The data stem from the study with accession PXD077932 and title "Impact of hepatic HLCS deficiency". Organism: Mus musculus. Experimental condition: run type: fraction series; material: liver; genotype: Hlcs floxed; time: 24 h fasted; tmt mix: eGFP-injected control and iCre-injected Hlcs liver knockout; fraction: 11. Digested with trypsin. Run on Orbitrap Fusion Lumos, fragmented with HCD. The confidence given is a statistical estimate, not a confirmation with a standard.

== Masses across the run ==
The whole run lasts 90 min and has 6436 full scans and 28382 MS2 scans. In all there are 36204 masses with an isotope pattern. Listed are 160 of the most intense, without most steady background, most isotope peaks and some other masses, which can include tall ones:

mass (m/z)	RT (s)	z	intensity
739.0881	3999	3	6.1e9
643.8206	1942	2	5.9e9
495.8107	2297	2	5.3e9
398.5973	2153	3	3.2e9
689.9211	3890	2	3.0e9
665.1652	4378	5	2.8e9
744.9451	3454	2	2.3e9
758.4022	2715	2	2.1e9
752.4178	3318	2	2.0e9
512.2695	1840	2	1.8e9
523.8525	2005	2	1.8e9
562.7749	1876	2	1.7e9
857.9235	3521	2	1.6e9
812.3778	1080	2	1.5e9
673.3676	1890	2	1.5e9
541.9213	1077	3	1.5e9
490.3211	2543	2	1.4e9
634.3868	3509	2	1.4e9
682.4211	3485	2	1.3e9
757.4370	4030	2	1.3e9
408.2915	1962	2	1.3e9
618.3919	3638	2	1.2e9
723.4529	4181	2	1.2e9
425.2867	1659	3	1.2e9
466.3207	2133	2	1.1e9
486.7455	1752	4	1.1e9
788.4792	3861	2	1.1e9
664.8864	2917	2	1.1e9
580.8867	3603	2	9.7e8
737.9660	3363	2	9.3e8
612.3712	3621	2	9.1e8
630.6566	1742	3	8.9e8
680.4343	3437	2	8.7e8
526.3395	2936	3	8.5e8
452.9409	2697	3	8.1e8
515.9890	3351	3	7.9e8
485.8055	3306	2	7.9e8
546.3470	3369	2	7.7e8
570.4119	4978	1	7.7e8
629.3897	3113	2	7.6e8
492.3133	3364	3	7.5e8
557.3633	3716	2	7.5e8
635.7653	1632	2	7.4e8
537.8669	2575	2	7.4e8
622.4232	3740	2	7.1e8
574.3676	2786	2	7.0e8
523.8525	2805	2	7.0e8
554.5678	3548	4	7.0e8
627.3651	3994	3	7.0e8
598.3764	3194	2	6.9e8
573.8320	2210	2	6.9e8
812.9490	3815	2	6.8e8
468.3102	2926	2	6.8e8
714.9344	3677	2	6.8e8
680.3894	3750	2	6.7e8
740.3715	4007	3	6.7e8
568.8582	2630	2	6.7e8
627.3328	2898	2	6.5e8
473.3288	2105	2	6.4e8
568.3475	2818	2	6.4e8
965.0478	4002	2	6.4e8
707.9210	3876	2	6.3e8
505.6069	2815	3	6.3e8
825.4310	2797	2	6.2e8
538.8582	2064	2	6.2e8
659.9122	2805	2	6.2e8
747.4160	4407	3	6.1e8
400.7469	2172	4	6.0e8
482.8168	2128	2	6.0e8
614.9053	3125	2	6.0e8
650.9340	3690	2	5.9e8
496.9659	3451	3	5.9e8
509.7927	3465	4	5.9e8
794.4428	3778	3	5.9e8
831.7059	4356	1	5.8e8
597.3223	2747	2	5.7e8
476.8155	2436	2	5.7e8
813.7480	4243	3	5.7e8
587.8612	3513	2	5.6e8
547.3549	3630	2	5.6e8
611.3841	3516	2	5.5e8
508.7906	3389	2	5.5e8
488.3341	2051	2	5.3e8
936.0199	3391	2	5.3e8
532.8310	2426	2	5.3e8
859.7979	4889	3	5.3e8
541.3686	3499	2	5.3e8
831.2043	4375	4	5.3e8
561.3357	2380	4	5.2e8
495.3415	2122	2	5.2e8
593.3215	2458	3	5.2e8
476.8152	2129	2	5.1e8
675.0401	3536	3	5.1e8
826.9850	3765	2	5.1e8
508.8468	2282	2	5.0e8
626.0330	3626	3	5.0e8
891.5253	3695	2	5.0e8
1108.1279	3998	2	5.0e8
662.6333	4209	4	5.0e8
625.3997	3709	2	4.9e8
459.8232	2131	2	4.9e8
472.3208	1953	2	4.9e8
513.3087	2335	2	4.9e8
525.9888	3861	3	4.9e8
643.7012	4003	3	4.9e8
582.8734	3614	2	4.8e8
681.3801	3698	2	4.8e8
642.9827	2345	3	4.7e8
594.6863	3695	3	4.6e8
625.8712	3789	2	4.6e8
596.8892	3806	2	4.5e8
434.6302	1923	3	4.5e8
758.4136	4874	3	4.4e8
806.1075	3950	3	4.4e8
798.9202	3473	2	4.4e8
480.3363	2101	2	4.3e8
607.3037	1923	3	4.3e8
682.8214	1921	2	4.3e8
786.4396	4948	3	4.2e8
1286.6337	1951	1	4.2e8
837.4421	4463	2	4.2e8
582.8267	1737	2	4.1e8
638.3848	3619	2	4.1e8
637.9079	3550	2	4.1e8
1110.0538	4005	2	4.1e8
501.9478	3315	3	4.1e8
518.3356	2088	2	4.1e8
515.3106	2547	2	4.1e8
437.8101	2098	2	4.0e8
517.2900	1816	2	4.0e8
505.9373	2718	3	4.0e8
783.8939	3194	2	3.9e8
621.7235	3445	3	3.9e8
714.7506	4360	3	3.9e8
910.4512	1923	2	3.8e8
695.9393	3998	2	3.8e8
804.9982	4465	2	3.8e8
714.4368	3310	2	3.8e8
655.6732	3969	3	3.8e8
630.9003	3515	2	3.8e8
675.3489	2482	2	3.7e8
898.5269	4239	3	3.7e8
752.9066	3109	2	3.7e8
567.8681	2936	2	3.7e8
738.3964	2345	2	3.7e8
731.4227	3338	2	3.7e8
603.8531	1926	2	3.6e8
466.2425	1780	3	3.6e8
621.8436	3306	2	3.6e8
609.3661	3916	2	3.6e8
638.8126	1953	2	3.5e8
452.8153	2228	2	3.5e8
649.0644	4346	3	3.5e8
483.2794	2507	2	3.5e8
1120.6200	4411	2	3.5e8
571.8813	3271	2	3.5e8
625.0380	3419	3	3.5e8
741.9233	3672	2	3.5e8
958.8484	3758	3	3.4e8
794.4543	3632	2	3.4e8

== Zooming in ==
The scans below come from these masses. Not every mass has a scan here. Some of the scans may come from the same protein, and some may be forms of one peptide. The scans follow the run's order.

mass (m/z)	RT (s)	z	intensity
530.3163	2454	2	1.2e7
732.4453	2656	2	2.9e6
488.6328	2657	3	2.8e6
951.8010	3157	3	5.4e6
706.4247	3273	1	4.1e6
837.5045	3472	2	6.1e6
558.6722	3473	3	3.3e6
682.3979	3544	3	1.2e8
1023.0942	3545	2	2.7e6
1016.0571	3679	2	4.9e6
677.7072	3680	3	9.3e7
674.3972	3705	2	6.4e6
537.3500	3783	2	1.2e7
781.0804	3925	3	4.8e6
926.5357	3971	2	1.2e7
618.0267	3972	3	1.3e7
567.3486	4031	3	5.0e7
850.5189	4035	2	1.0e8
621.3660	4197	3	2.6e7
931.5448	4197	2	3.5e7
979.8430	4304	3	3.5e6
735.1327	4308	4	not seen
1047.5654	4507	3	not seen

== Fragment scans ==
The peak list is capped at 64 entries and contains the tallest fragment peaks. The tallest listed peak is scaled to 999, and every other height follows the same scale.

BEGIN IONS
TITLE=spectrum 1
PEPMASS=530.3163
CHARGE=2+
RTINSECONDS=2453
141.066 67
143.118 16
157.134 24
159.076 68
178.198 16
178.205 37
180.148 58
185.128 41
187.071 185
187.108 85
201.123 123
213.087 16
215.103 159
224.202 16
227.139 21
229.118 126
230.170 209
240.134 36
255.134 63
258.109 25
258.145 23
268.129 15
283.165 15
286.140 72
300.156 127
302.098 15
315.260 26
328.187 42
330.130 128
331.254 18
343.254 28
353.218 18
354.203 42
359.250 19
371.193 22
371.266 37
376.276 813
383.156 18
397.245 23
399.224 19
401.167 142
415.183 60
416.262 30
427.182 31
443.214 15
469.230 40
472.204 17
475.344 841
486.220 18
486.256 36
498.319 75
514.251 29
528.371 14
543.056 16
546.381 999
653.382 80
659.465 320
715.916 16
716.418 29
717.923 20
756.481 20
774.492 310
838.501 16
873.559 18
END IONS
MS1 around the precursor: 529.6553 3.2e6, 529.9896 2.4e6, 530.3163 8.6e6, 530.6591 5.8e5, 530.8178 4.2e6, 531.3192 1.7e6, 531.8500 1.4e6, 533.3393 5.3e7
Suggested sequence: ADVDLAVK[TMT6plex], probability 99%
From: Aldehyde dehydrogenase X, mitochondrial (Aldh1b1, Q9CZS1)
Fragment annotation: y1 (376.276), y2 (475.344), y3 (546.381), y4 (659.465), y5 (774.492), y6 (873.559), b2 (187.071), b3 (286.140), b4 (401.167), b5 (514.251), y1-17 (359.250), y3-18 (528.371), y5-18 (756.481), b3-18 (268.129), b4-18 (383.156), a2 (159.076), a3 (258.145), a5 (486.256), LA-28 internal (157.134), LA internal (185.128), DV-28 internal (187.108), DL-28 internal (201.123), DV internal (215.103), DL internal (229.118), DLA internal (300.156), VDL internal (328.187), DVD internal (330.130), VDLA internal (399.224), DVDL internal (443.214), tag ion (230.170)

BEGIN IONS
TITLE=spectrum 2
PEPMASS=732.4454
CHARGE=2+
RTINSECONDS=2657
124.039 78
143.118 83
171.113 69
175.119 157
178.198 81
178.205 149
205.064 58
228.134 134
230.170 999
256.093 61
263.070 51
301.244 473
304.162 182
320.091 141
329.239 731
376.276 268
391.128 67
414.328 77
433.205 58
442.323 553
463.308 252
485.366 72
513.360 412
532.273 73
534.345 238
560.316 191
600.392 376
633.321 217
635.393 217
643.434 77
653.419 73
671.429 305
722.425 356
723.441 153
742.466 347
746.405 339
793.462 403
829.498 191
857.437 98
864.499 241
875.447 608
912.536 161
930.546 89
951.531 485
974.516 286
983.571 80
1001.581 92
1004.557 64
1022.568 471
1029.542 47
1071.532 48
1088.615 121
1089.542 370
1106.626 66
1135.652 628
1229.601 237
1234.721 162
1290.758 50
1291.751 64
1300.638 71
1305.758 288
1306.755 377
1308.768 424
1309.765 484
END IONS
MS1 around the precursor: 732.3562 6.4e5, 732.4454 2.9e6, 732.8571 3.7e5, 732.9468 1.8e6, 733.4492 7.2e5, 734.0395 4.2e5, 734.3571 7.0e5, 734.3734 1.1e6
Suggested sequence: [TMT6plex]-VLASAASTASK[TMT6plex], probability 99%
From: Solute carrier organic anion transporter family member 2B1 (Slco2b1, Q8BXB6)
Fragment annotation: y1 (376.276), y2 (463.308), y3 (534.345), y4 (635.393), y5 (722.425), y6 (793.462), y7 (864.499), y8 (951.531), y9 (1022.568), y10 (1135.652), b1 (329.239), b2 (442.323), b3 (513.360), b4 (600.392), b5 (671.429), b6 (742.466), b7 (829.498), b8 (930.546), b9 (1001.581), b10 (1088.615), y9-18 (1004.557), b5-18 (653.419), b8-18 (912.536), b9-18 (983.571), a1 (301.244), a2 (414.328), a3 (485.366), a5 (643.434), precursor-18^2 (723.441), tag ion (230.170)

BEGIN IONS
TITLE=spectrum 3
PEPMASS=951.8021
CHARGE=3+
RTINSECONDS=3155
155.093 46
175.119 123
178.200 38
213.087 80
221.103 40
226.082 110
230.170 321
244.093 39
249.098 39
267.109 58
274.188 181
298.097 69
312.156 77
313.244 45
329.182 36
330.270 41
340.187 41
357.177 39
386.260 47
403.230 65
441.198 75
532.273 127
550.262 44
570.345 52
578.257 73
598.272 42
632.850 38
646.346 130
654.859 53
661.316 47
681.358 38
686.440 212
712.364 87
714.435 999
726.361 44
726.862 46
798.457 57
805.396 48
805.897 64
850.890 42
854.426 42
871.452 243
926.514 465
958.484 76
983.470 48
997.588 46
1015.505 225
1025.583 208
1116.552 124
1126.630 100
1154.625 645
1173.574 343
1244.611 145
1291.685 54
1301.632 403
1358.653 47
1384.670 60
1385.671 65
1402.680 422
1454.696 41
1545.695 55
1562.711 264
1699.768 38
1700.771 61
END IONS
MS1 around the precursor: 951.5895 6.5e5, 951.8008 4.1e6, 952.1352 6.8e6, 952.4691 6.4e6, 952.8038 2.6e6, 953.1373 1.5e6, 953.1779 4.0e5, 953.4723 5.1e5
Suggested sequence: [Acetyl]-SNLK[TMT6plex]PDVEHC[Carbamidomethyl]TGAGTGSPLEEEVR, probability 99%
From: RNA-binding protein with multiple splicing 2 (Rbpms2, Q8VC52)
Fragment annotation: y1 (175.119), y2 (274.188), y3 (403.230), y4 (532.273), y5 (661.316), y7 (871.452), y8 (958.484), y9 (1015.505), y10 (1116.552), y11 (1173.574), y12 (1244.611), y13 (1301.632), y14 (1402.680), y15 (1562.711), y16 (1699.768), b2 (244.093), b3 (357.177), b4 (714.435), b6 (926.514), b7 (1025.583), b8 (1154.625), b9 (1291.685), b9^2 (646.346), b10^2 (726.361), b12^2 (805.396), y7-17 (854.426), y10-17^2 (550.262), y14-18 (1384.670), y15-17 (1545.695), b2-18 (226.082), b17-17^2 (983.470), a3 (329.182), a4 (686.440), a7 (997.588), a8 (1126.630), PD internal (213.087), EH-18 internal (249.098), EH internal (267.109), HC[Carbamidomethyl] internal (298.097), PDV internal (312.156), PLE internal (340.187), PDVE internal (441.198), K[TMT6plex]PD internal (570.345), PDVEH internal (578.257), PLEEE internal (598.272), tag ion (230.170), b10^2 13C (726.862), b12^2 13C (805.897), y14-18 13C (1385.671), y16 13C (1700.771)

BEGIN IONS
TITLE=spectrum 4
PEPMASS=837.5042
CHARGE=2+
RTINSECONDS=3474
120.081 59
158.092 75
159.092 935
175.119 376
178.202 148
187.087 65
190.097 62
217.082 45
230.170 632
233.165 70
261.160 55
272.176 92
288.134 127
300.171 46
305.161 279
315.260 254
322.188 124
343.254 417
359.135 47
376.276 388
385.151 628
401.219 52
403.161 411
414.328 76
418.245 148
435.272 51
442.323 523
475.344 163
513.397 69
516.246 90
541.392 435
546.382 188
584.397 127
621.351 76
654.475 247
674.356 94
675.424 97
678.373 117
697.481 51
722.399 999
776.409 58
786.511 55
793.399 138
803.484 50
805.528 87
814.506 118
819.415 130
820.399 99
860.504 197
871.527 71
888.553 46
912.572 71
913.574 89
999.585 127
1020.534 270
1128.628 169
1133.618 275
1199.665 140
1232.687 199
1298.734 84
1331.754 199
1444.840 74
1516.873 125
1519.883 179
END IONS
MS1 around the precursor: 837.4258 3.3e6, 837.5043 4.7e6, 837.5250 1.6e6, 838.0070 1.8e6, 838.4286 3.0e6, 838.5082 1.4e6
Suggested sequence: [TMT6plex]-IVVLC[Carbamidomethyl]GQEAVK[TMT6plex], probability 99%
From: Cytochrome P450 2A5 (Cyp2a5, P20852)
Fragment annotation: y1 (376.276), y2 (475.344), y3 (546.382), y4 (675.424), y5 (803.484), y6 (860.504), y7 (1020.534), y8 (1133.618), y9 (1232.687), y10 (1331.754), b1 (343.254), b2 (442.323), b3 (541.392), b4 (654.475), b5 (814.506), b6 (871.527), b7 (999.585), b8 (1128.628), b9 (1199.665), b10 (1298.734), a1 (315.260), a2 (414.328), a3 (513.397), a5 (786.511), tag ion (230.170)

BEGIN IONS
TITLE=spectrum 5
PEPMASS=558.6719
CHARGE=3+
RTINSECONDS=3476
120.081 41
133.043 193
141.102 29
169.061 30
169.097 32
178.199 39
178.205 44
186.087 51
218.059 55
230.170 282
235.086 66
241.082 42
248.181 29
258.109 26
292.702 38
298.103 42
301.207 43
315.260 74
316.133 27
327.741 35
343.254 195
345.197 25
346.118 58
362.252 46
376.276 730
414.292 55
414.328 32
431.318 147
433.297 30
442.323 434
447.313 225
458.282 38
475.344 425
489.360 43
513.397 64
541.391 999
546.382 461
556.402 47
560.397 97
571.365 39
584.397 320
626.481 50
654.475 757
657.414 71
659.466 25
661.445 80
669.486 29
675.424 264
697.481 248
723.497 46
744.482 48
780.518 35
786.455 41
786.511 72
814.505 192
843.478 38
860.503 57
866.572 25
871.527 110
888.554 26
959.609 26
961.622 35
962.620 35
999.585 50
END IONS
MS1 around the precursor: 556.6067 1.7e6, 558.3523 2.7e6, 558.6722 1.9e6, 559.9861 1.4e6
The same neutral mass as scan 4, in a different charge state and at about the same time. Recurring here: that scan's b5, b6, b7, y1, y2, y3, y4 and y6.
Suggested sequence: [TMT6plex]-IVVLC[Carbamidomethyl]GQEAVK[TMT6plex], probability 99%
From: Cytochrome P450 2A5 (Cyp2a5, P20852)
Fragment annotation: y1 (376.276), y2 (475.344), y3 (546.382), y4 (675.424), y6 (860.503), b1 (343.254), b2 (442.323), b3 (541.391), b4 (654.475), b5 (814.505), b6 (871.527), b7 (999.585), y4-18 (657.414), y5-17 (786.455), y6-17 (843.478), a1 (315.260), a2 (414.328), a3 (513.397), a4 (626.481), a5 (786.511), GQ internal (186.087), C[Carbamidomethyl]G internal (218.059), QE internal (258.109), C[Carbamidomethyl]GQ internal (346.118), imm C(cam) (133.043), tag ion (230.170)

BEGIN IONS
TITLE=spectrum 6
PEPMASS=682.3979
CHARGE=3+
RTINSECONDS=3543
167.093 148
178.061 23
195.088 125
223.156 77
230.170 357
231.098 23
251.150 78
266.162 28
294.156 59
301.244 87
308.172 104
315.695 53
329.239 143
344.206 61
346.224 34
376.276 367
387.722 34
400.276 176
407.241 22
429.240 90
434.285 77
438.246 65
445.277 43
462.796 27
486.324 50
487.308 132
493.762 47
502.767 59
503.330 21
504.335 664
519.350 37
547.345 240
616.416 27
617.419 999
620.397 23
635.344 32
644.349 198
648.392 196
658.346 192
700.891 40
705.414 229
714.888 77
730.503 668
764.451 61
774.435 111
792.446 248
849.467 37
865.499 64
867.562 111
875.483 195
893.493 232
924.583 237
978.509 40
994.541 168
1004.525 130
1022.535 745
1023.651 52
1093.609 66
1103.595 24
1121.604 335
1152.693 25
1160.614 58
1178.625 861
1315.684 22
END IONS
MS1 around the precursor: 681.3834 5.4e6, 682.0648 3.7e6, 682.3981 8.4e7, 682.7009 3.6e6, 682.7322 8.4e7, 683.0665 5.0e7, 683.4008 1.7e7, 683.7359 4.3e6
Suggested sequence: [TMT6plex]-VAFTGSTEVGHLIQK[TMT6plex], probability 99%
From: Aldehyde dehydrogenase X, mitochondrial (Aldh1b1, Q9CZS1)
Fragment annotation: y1 (376.276), y2 (504.335), y3 (617.419), y4 (730.503), y5 (867.562), y5^2 (434.285), y6 (924.583), y6^2 (462.796), y7 (1023.651), y8 (1152.693), b1 (329.239), b2 (400.276), b3 (547.345), b4 (648.392), b5 (705.414), b6 (792.446), b7 (893.493), b8 (1022.535), b9 (1121.604), b10 (1178.625), b11 (1315.684), b11^2 (658.346), b12^2 (714.888), y2-18 (486.324), y2-17 (487.308), b6-18 (774.435), b7-18 (875.483), b8-18 (1004.525), b9-18 (1103.595), b10-18 (1160.614), a1 (301.244), a3 (519.350), a4 (620.397), a6 (764.451), a7 (865.499), a8 (994.541), a9 (1093.609), GH-28 internal (167.093), GH internal (195.088), HL-28 internal (223.156), TE internal (231.098), HL internal (251.150), VGH internal (294.156), GHL internal (308.172), VGHL internal (407.241), tag ion (230.170)

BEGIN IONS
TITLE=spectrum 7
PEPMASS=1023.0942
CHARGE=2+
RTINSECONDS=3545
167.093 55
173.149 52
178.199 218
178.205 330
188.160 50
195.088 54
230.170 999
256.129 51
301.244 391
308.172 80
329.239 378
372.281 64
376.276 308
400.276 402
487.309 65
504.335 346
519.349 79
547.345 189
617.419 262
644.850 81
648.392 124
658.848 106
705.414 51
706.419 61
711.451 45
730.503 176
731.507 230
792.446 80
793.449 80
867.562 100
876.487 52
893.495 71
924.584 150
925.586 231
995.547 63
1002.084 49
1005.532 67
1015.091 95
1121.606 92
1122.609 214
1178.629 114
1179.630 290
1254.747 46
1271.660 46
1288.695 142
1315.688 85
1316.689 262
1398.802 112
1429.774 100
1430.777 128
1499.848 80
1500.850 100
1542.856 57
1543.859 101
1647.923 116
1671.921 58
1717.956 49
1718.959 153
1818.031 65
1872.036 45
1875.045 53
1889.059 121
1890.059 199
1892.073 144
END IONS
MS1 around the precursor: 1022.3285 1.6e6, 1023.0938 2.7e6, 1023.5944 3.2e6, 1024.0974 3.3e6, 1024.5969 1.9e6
Same neutral mass as scan 6, at another charge and at about the same time. Recurring here: that scan's b10, b11, y1, y2, y3, y4, y5 and y6.
Suggested sequence: [TMT6plex]-VAFTGSTEVGHLIQK[TMT6plex], probability 99%
From: Aldehyde dehydrogenase X, mitochondrial (Aldh1b1, Q9CZS1)
Fragment annotation: y1 (376.276), y2 (504.335), y3 (617.419), y4 (730.503), y5 (867.562), y6 (924.584), b1 (329.239), b2 (400.276), b3 (547.345), b4 (648.392), b5 (705.414), b6 (792.446), b7 (893.495), b9 (1121.606), b10 (1178.629), b11 (1315.688), y2-17 (487.309), a1 (301.244), a2 (372.281), a3 (519.349), GHL internal (308.172), tag ion (230.170), b6 13C (793.449)

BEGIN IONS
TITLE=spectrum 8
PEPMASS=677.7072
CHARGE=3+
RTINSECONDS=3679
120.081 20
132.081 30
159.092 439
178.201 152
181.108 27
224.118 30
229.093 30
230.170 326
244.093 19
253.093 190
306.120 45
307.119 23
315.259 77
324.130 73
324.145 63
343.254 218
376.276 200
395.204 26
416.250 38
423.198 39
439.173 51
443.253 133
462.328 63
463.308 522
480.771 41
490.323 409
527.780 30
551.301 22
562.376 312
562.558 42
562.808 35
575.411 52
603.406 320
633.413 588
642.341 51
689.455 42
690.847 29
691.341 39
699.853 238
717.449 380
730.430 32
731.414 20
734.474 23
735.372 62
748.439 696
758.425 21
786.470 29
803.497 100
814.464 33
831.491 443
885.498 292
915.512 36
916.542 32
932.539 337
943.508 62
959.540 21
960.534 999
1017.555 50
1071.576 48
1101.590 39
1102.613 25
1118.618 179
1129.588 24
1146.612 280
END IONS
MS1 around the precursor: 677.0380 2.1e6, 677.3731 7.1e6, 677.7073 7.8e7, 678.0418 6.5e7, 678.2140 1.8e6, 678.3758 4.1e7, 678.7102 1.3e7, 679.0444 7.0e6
Suggested sequence: [TMT6plex]-LFINNEWHDAVSK[TMT6plex], probability 99%
From: Aldehyde dehydrogenase X, mitochondrial (Aldh1b1, Q9CZS1)
Fragment annotation: y1 (376.276), y2 (463.308), y3 (562.376), y4 (633.413), y5 (748.439), y6 (885.498), y6^2 (443.253), y7 (1071.576), b1 (343.254), b2 (490.323), b3 (603.406), b4 (717.449), b5 (831.491), b6 (960.534), b7 (1146.612), b8^2 (642.341), b9^2 (699.853), b10^2 (735.372), y5-18 (730.430), y5-17 (731.414), y7-17^2 (527.780), b5-17 (814.464), b6-17 (943.508), b7-17 (1129.588), b9-18^2 (690.847), b9-17^2 (691.341), a1 (315.259), a2 (462.328), a3 (575.411), a4 (689.455), a5 (803.497), a6 (932.539), a7 (1118.618), NN internal (229.093), NE internal (244.093), HD internal (253.093), HDA internal (324.130), WH internal (324.145), HDAV internal (423.198), WHD internal (439.173), imm F (120.081), imm W (159.092), tag ion (230.170)

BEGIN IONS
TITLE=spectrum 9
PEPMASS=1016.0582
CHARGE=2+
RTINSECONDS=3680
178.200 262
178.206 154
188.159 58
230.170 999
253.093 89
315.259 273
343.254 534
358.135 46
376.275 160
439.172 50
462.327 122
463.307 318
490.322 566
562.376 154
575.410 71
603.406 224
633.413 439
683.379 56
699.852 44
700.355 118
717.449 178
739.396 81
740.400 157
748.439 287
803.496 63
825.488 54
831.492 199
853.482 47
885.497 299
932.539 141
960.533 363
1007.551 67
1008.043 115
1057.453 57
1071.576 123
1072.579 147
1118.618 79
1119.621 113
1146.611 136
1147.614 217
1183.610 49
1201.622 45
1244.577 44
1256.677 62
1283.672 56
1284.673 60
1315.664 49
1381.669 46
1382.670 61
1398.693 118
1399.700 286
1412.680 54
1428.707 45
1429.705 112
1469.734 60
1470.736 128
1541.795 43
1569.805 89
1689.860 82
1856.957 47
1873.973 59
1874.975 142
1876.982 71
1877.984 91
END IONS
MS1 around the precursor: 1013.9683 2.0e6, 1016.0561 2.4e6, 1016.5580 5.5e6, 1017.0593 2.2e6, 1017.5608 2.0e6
The same neutral mass as scan 8, in a different charge state and at about the same time. Shared peaks include scan 8's b9^2, y1, y2, y3, y4, y5, y6 and y7.
Suggested sequence: [TMT6plex]-LFINNEWHDAVSK[TMT6plex], probability 99%
From: Aldehyde dehydrogenase X, mitochondrial (Aldh1b1, Q9CZS1)
Fragment annotation: y1 (376.275), y2 (463.307), y3 (562.376), y4 (633.413), y5 (748.439), y6 (885.497), y7 (1071.576), y10 (1428.707), y11 (1541.795), b1 (343.254), b2 (490.322), b3 (603.406), b4 (717.449), b5 (831.492), b6 (960.533), b7 (1146.611), b8 (1283.672), b9 (1398.693), b9^2 (699.852), b10 (1469.734), b9-17 (1381.669), a1 (315.259), a2 (462.327), a3 (575.410), a5 (803.496), a6 (932.539), a7 (1118.618), precursor-17^2 (1007.551), HD internal (253.093), NNE internal (358.135), WHD internal (439.172), tag ion (230.170), y7 13C (1072.579), b8 13C (1284.673), b9-17 13C (1382.670)

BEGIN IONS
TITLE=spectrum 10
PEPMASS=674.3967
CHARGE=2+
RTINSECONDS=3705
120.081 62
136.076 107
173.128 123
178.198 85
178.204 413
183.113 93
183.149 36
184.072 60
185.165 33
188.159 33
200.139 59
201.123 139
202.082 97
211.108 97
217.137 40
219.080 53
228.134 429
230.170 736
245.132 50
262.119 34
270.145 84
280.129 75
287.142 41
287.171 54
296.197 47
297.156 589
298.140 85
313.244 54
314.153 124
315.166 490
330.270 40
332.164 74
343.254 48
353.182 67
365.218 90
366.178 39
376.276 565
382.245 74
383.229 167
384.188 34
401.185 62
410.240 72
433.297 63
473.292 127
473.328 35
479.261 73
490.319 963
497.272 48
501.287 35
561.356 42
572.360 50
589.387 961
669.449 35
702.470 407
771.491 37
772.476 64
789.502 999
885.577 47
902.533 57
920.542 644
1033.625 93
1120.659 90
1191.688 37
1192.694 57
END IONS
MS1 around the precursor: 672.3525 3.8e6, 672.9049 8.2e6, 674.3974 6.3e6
Suggested sequence: LNSLMSLVNK[TMT6plex], probability 99%
From: 26S proteasome non-ATPase regulatory subunit 12 (Psmd12, Q9D8W5)
Fragment annotation: y1 (376.276), y2 (490.319), y3 (589.387), y4 (702.470), y5 (789.502), y6 (920.542), y7 (1033.625), y8 (1120.659), b2 (228.134), b3 (315.166), y2-17 (473.292), y3-17 (572.360), y5-18 (771.491), y5-17 (772.476), y6-18 (902.533), b2-17 (211.108), b3-18 (297.156), b3-17 (298.140), b4-18 (410.240), a2 (200.139), a3 (287.171), SL-28 internal (173.128), SL-18 internal (183.113), NS-18 internal (184.072), SL internal (201.123), NS internal (202.082), LM-28 internal (217.137), MS internal (219.080), LM internal (245.132), SLM-18 internal (314.153), SLM internal (332.164), tag ion (230.170)

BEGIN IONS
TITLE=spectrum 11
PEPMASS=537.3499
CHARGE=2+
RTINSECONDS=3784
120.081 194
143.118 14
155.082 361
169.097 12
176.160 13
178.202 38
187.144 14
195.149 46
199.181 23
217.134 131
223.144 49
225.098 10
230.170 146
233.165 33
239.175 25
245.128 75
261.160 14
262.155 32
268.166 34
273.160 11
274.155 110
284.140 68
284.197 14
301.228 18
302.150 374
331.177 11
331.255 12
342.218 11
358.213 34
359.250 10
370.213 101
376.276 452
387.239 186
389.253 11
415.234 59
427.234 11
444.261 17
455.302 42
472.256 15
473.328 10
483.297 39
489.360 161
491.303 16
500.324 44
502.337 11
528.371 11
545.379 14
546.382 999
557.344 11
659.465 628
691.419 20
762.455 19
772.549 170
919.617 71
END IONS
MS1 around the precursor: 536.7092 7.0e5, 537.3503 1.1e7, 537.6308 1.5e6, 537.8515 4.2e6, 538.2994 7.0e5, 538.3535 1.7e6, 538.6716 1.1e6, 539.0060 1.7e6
Suggested sequence: GPFLLGIK[TMT6plex], probability 99%
From: Cytoplasmic aconitate hydratase (Aco1, P28271)
Fragment annotation: y1 (376.276), y2 (489.360), y3 (546.382), y4 (659.465), y5 (772.549), y6 (919.617), b2 (155.082), b3 (302.150), b4 (415.234), y1-17 (359.250), y3-18 (528.371), y7-17^2 (500.324), b3-18 (284.140), a3 (274.155), a4 (387.239), PF-28 internal (217.134), FL-28 internal (233.165), PF internal (245.128), FL internal (261.160), LLG internal (284.197), PFL internal (358.213), imm F (120.081), tag ion (230.170)

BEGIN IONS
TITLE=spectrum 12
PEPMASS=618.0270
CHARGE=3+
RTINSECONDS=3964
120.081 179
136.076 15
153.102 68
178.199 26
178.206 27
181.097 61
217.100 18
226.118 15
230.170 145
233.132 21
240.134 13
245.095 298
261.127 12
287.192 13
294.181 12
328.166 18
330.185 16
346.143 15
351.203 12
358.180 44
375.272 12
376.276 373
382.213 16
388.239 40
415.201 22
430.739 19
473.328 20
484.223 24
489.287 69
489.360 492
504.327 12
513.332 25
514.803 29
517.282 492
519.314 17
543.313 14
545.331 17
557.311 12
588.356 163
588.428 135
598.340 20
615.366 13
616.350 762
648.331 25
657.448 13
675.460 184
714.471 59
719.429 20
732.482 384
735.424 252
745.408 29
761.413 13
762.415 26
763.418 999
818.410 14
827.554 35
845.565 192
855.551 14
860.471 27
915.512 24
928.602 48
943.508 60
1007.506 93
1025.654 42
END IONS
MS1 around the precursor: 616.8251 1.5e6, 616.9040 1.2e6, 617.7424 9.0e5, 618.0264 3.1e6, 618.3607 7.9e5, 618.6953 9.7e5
Suggested sequence: [TMT6plex]-GTEVFPM[Oxidation]LGSVLK[TMT6plex], probability 99%
From: Cytochrome P450 2A5 (Cyp2a5, P20852) (or a close relative)
Fragment annotation: y1 (376.276), y2 (489.360), y3 (588.428), y4 (675.460), y5 (732.482), y6 (845.565), y8^2 (545.331), b1 (287.192), b2 (388.239), b3 (517.282), b4 (616.350), b5 (763.418), b6 (860.471), b7 (1007.506), y4-18 (657.448), y5-18 (714.471), y6-18 (827.554), y7-64 (928.602), y8-64 (1025.654), y8-64^2 (513.332), b4-18 (598.340), b5-18 (745.408), b7-64 (943.508), a3 (489.287), a4 (588.356), a5 (735.424), PM[Oxidation]-28 internal (217.100), M[Oxidation]L-28 internal (233.132), PM[Oxidation] internal (245.095), M[Oxidation]L internal (261.127), PM[Oxidation]L internal (358.180), PM[Oxidation]LG internal (415.201), imm F (120.081), tag ion (230.170)

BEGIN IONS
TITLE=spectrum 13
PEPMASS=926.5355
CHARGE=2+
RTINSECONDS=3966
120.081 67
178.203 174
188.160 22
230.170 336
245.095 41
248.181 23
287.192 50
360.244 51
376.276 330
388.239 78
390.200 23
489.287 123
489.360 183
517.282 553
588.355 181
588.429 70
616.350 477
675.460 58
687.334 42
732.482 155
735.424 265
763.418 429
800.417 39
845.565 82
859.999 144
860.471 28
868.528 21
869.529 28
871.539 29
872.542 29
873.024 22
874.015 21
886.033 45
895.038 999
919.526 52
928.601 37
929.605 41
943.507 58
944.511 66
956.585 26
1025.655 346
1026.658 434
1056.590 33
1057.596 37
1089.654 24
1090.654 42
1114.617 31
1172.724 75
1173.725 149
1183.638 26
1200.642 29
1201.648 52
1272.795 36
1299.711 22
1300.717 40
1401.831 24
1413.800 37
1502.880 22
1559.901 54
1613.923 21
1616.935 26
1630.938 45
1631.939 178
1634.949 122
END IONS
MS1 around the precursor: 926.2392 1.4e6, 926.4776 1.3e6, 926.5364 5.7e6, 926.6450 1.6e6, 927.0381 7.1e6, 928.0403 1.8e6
Same neutral mass as scan 12, in a different charge state and at about the same time. Shared peaks include that scan's b5, b6, y1, y2, y3, y4, y5 and y6.
Suggested sequence: [TMT6plex]-GTEVFPM[Oxidation]LGSVLK[TMT6plex], probability 99%
From: Cytochrome P450 2A5 (Cyp2a5, P20852) (or a close relative)
Fragment annotation: y1 (376.276), y2 (489.360), y3 (588.429), y4 (675.460), y5 (732.482), y6 (845.565), y8 (1089.654), b1 (287.192), b2 (388.239), b3 (517.282), b4 (616.350), b5 (763.418), b6 (860.471), y7-64 (928.601), y8-64 (1025.655), y9-64 (1172.724), b7-64 (943.507), b8-64 (1056.590), b10-64 (1200.642), b11-64 (1299.711), a2 (360.244), a3 (489.287), a4 (588.355), a5 (735.424), imm F (120.081), tag ion (230.170), y7-64 13C (929.605), b7-64 13C (944.511), y8-64 13C (1026.658), b8-64 13C (1057.596)

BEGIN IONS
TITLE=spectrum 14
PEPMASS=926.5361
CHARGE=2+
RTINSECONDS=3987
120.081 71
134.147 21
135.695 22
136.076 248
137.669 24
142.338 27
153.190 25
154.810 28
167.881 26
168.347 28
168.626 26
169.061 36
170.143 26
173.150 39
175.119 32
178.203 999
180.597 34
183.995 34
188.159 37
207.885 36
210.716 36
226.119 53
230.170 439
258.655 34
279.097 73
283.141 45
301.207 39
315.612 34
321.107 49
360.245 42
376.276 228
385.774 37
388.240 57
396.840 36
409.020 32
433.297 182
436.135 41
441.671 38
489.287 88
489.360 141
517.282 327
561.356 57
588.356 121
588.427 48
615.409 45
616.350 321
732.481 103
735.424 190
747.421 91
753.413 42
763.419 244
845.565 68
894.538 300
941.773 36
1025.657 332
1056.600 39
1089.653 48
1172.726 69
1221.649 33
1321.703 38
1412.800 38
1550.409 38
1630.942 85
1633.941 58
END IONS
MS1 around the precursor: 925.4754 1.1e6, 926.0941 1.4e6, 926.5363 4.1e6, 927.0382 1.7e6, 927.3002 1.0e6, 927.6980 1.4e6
The same precursor as scan 13 and at about the same time. The peaks in common include scan 13's b4, b5, y1, y2, y3, y5, y6 and y8.
Suggested sequence: [TMT6plex]-GTEVFPM[Oxidation]LGSVLK[TMT6plex], probability 99%
From: Cytochrome P450 2A5 (Cyp2a5, P20852) (or a close relative)
Fragment annotation: y1 (376.276), y2 (489.360), y3 (588.427), y5 (732.481), y6 (845.565), y8 (1089.653), b2 (388.240), b3 (517.282), b4 (616.350), b5 (763.419), y8-64 (1025.657), y9-64 (1172.726), b12-64 (1412.800), a2 (360.245), a3 (489.287), a4 (588.356), a5 (735.424), precursor-64^2 (894.538), imm F (120.081), tag ion (230.170)

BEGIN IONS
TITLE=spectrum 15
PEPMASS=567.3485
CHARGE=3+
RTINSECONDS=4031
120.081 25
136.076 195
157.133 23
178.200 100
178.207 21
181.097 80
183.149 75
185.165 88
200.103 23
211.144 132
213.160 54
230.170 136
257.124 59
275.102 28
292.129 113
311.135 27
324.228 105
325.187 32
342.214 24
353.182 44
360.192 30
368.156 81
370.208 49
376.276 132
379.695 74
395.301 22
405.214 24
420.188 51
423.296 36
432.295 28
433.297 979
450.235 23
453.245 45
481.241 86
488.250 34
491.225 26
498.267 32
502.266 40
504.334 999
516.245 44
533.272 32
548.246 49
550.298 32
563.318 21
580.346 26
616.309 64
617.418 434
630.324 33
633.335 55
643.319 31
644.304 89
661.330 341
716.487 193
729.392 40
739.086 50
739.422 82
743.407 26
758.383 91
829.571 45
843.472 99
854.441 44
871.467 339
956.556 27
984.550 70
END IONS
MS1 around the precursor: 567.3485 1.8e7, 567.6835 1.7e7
Suggested sequence: YQQAGLPLIVLAGK[TMT6plex], probability 99%
From: Cytoplasmic aconitate hydratase (Aco1, P28271)
Fragment annotation: y1 (376.276), y2 (433.297), y3 (504.334), y4 (617.418), y5 (716.487), y6 (829.571), b2 (292.129), b3 (420.188), b4 (491.225), b5 (548.246), b6 (661.330), b7 (758.383), b8 (871.467), b9 (984.550), b2-17 (275.102), b6-18 (643.319), b6-17 (644.304), b8-17 (854.441), a6 (633.335), a8 (843.472), a9 (956.556), LP-28 internal (183.149), IV-28 internal (185.165), QA internal (200.103), LP internal (211.144), IV internal (213.160), QQ internal (257.124), LPL internal (324.228), QAGL internal (370.208), PLIV internal (423.296), imm Y (136.076), tag ion (230.170)

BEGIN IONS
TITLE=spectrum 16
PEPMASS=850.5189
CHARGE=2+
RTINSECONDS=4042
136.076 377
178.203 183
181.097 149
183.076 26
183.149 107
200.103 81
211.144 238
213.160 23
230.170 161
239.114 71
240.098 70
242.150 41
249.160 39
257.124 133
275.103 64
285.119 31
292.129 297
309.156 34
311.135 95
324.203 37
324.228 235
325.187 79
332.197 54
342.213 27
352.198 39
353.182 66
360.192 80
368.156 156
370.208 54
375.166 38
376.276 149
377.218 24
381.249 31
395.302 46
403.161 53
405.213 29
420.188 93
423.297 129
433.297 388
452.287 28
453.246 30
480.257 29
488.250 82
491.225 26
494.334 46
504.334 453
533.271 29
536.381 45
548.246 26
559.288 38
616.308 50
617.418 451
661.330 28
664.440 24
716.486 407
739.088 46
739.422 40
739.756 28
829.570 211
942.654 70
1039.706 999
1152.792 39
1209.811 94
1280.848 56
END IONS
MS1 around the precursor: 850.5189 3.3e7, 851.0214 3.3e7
Same neutral mass as scan 15, in a different charge state and at about the same time. Shared peaks include that scan's b5, b6, y1, y2, y3, y4, y5 and y6.
Suggested sequence: YQQAGLPLIVLAGK[TMT6plex], probability 99%
From: Cytoplasmic aconitate hydratase (Aco1, P28271)
Fragment annotation: y1 (376.276), y2 (433.297), y3 (504.334), y4 (617.418), y5 (716.486), y6 (829.570), y7 (942.654), y8 (1039.706), y9 (1152.792), y10 (1209.811), y11 (1280.848), b2 (292.129), b3 (420.188), b4 (491.225), b5 (548.246), b6 (661.330), b2-17 (275.103), b3-17 (403.161), LP-28 internal (183.149), QA internal (200.103), LP internal (211.144), IV internal (213.160), AGL internal (242.150), QQ internal (257.124), LPL internal (324.228), QAGL internal (370.208), GLPL internal (381.249), PLIV internal (423.297), PLIVL internal (536.381), imm Y (136.076), tag ion (230.170)

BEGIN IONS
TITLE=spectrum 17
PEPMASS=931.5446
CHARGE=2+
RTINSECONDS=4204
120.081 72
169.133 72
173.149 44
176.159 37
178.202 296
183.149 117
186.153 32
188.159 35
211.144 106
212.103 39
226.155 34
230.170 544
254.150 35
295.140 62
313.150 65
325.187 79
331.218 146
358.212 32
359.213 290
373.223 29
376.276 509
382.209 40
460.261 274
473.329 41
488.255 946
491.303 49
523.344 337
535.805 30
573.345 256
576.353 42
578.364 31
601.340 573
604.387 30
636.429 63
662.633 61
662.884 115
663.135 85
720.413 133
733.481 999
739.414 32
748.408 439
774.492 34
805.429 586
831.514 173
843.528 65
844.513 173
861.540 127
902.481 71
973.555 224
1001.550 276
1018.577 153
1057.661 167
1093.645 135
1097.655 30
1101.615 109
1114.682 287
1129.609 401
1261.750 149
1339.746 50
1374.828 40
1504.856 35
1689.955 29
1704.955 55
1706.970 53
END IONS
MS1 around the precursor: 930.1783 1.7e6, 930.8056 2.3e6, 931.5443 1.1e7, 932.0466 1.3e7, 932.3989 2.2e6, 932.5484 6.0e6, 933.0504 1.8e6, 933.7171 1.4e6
Suggested sequence: [TMT6plex]-EEIFGPVQPLFK[TMT6plex], probability 99%
From: Aldehyde dehydrogenase X, mitochondrial (Aldh1b1, Q9CZS1)
Fragment annotation: y1 (376.276), y2 (523.344), y3 (636.429), y4 (733.481), y5 (861.540), y7 (1057.661), y8 (1114.682), y9 (1261.750), y10 (1374.828), b1 (359.213), b2 (488.255), b3 (601.340), b4 (748.408), b5 (805.429), b6 (902.481), b7 (1001.550), b8 (1129.609), b10 (1339.746), y5-17 (844.513), y8-17 (1097.655), a1 (331.218), a2 (460.261), a3 (573.345), a4 (720.413), a7 (973.555), a8 (1101.615), PL-28 internal (183.149), PL internal (211.144), GPV internal (254.150), PVQ internal (325.187), PLF internal (358.212), GPVQ internal (382.209), imm F (120.081), tag ion (230.170)

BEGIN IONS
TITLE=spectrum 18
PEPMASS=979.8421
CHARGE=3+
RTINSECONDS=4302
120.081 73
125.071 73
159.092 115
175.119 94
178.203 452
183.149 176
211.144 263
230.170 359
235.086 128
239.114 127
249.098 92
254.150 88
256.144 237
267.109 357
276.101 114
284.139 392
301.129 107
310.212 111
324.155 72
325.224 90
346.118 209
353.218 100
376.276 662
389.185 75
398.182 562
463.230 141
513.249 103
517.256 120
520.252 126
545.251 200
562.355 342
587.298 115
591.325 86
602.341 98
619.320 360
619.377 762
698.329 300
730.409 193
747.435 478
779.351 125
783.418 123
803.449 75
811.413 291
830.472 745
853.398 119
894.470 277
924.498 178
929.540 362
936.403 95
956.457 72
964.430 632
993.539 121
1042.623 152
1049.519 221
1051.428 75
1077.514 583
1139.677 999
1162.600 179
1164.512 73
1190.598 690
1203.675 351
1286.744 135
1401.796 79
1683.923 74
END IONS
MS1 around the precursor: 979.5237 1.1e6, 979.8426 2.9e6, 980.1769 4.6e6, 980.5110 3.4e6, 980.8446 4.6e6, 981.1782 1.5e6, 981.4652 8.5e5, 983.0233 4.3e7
Suggested sequence: HEPVGVC[Carbamidomethyl]GQIIPWNFPLVM[Oxidation]QGWK[TMT6plex], probability 99%
From: Aldehyde dehydrogenase X, mitochondrial (Aldh1b1, Q9CZS1)
Fragment annotation: y1 (376.276), y2 (562.355), y3 (619.377), y4 (747.435), y5 (894.470), y6 (993.539), y8 (1203.675), y8^2 (602.341), b2 (267.109), b4 (463.230), b5 (520.252), b6 (619.320), b7 (779.351), b9 (964.430), b10 (1077.514), b11 (1190.598), y4-17 (730.409), y5-64 (830.472), y6-64 (929.540), y7-64 (1042.623), y8-64 (1139.677), y9-64 (1286.744), y12-64 (1683.923), b2-18 (249.098), a2 (239.114), a6 (591.325), a10 (1049.519), a11 (1162.600), IP-28 internal (183.149), IP internal (211.144), PVG internal (254.150), PW-28 internal (256.144), M[Oxidation]Q internal (276.101), PW internal (284.139), WN internal (301.129), PLV internal (310.212), C[Carbamidomethyl]GQ internal (346.118), PVGV internal (353.218), PWN internal (398.182), PVGVC[Carbamidomethyl] internal (513.249), PWNF internal (545.251), imm F (120.081), imm W (159.092), tag ion (230.170)

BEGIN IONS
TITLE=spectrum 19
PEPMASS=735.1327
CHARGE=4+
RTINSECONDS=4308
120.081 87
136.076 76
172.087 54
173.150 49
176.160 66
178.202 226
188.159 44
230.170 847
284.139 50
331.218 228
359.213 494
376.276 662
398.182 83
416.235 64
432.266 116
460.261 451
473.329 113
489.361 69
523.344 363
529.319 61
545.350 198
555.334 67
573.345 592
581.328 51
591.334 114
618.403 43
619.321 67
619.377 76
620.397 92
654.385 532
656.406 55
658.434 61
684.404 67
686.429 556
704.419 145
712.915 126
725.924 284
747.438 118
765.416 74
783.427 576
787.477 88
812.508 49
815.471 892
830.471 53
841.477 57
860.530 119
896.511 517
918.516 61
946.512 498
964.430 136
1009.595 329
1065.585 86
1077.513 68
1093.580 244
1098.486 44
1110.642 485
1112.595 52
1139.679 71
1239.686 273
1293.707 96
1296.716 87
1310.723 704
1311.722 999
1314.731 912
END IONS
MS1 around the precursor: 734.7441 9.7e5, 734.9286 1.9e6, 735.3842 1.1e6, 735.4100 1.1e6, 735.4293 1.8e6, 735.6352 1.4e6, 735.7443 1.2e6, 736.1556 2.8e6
Same neutral mass as scan 18, in a different charge state and at about the same time. Recurring here: that scan's b6, b9, b10, y1, y3 and y4.
Suggested sequence: HEPVGVC[Carbamidomethyl]GQIIPWNFPLVM[Oxidation]QGWK[TMT6plex], probability 75%; anything else, probability 25%
From: Aldehyde dehydrogenase X, mitochondrial (Aldh1b1, Q9CZS1), if the peptide is right
Fragment annotation: y1 (376.276), y3 (619.377), y4 (747.438), b6 (619.321), b9 (964.430), b10 (1077.513), y5-64 (830.471), y8-64 (1139.679), imm F (120.081), tag ion (230.170)

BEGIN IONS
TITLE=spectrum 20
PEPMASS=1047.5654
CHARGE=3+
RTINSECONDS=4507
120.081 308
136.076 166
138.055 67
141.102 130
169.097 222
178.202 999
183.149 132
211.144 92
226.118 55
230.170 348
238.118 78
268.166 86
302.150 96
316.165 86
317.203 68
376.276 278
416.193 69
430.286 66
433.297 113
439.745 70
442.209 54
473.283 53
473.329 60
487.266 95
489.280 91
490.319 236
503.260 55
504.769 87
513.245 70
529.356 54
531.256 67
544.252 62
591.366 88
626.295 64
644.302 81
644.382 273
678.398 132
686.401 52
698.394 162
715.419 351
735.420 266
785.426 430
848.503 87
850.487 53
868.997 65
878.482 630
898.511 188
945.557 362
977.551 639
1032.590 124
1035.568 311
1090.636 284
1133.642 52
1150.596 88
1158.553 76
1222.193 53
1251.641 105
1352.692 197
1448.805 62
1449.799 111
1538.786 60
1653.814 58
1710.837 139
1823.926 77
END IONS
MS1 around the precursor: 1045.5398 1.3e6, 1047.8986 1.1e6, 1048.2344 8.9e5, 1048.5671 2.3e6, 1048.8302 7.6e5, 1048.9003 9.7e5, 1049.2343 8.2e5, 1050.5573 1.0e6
Suggested sequence: [TMT6plex]-SIVDAYVLLNLGDSVTTDHISPAGNIAR, probability 99%
From: Cytoplasmic aconitate hydratase (Aco1, P28271)
Fragment annotation: y4 (473.283), y7 (698.394), y8 (785.426), y9 (898.511), y10 (1035.568), y11 (1150.596), y12 (1251.641), y13 (1352.692), y15 (1538.786), y16 (1653.814), y17 (1710.837), y18 (1823.926), b1 (317.203), b2 (430.286), b3 (529.356), b4 (644.382), b5 (715.419), b6 (878.482), b7 (977.551), b8 (1090.636), a6 (850.487), PA-28 internal (141.102), PA internal (169.097), PAG internal (226.118), imm Y (136.076), tag ion (230.170)

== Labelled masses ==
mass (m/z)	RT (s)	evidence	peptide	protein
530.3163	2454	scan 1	ADVDLAVK[TMT6plex]	Aldh1b1
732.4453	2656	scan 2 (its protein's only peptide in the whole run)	[TMT6plex]-VLASAASTASK[TMT6plex]	Slco2b1 (rests on one peptide)
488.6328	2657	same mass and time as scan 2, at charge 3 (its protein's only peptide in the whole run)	[TMT6plex]-VLASAASTASK[TMT6plex]	Slco2b1 (rests on one peptide)
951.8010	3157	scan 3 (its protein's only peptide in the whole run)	[Acetyl]-SNLK[TMT6plex]PDVEHC[Carbamidomethyl]TGAGTGSPLEEEVR	Rbpms2 (rests on one peptide)
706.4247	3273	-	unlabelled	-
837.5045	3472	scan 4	[TMT6plex]-IVVLC[Carbamidomethyl]GQEAVK[TMT6plex]	Cyp2a5
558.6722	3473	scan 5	[TMT6plex]-IVVLC[Carbamidomethyl]GQEAVK[TMT6plex]	Cyp2a5
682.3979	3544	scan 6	[TMT6plex]-VAFTGSTEVGHLIQK[TMT6plex]	Aldh1b1
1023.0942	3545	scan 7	[TMT6plex]-VAFTGSTEVGHLIQK[TMT6plex]	Aldh1b1
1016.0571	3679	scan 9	[TMT6plex]-LFINNEWHDAVSK[TMT6plex]	Aldh1b1
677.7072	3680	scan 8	[TMT6plex]-LFINNEWHDAVSK[TMT6plex]	Aldh1b1
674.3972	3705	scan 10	LNSLMSLVNK[TMT6plex]	Psmd12
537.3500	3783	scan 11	GPFLLGIK[TMT6plex]	Aco1
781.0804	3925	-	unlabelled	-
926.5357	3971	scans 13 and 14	[TMT6plex]-GTEVFPM[Oxidation]LGSVLK[TMT6plex]	Cyp2a5 (or a close relative)
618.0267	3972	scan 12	[TMT6plex]-GTEVFPM[Oxidation]LGSVLK[TMT6plex]	Cyp2a5 (or a close relative)
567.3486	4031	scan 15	YQQAGLPLIVLAGK[TMT6plex]	Aco1
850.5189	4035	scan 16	YQQAGLPLIVLAGK[TMT6plex]	Aco1
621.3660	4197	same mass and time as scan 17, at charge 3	[TMT6plex]-EEIFGPVQPLFK[TMT6plex]	Aldh1b1
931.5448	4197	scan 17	[TMT6plex]-EEIFGPVQPLFK[TMT6plex]	Aldh1b1
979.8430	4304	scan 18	HEPVGVC[Carbamidomethyl]GQIIPWNFPLVM[Oxidation]QGWK[TMT6plex]	Aldh1b1
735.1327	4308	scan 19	HEPVGVC[Carbamidomethyl]GQIIPWNFPLVM[Oxidation]QGWK[TMT6plex] (uncertain)	Aldh1b1, if the peptide is right
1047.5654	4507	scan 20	[TMT6plex]-SIVDAYVLLNLGDSVTTDHISPAGNIAR	Aco1

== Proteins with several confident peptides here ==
- Scans 1, 6, 7, 8, 9, 17 and 18: 5 peptides of Aldehyde dehydrogenase X, mitochondrial (Aldh1b1, Q9CZS1). These scans cover residues 41-53, 76-83, 175-197, 260-274 and 417-428 of its 519 residues. Scan 19 may belong here too.
- Scans 4, 5, 12, 13 and 14: 2 peptides of Cytochrome P450 2A5 (Cyp2a5, P20852). These scans cover residues 78-88 and 388-400 of its 494 residues. 1 of the peptides could also come from a close relative.
- Scans 11, 15, 16 and 20: 3 peptides of Cytoplasmic aconitate hydratase (Aco1, P28271). These scans cover residues 661-688, 759-772 and 786-793 of its 889 residues.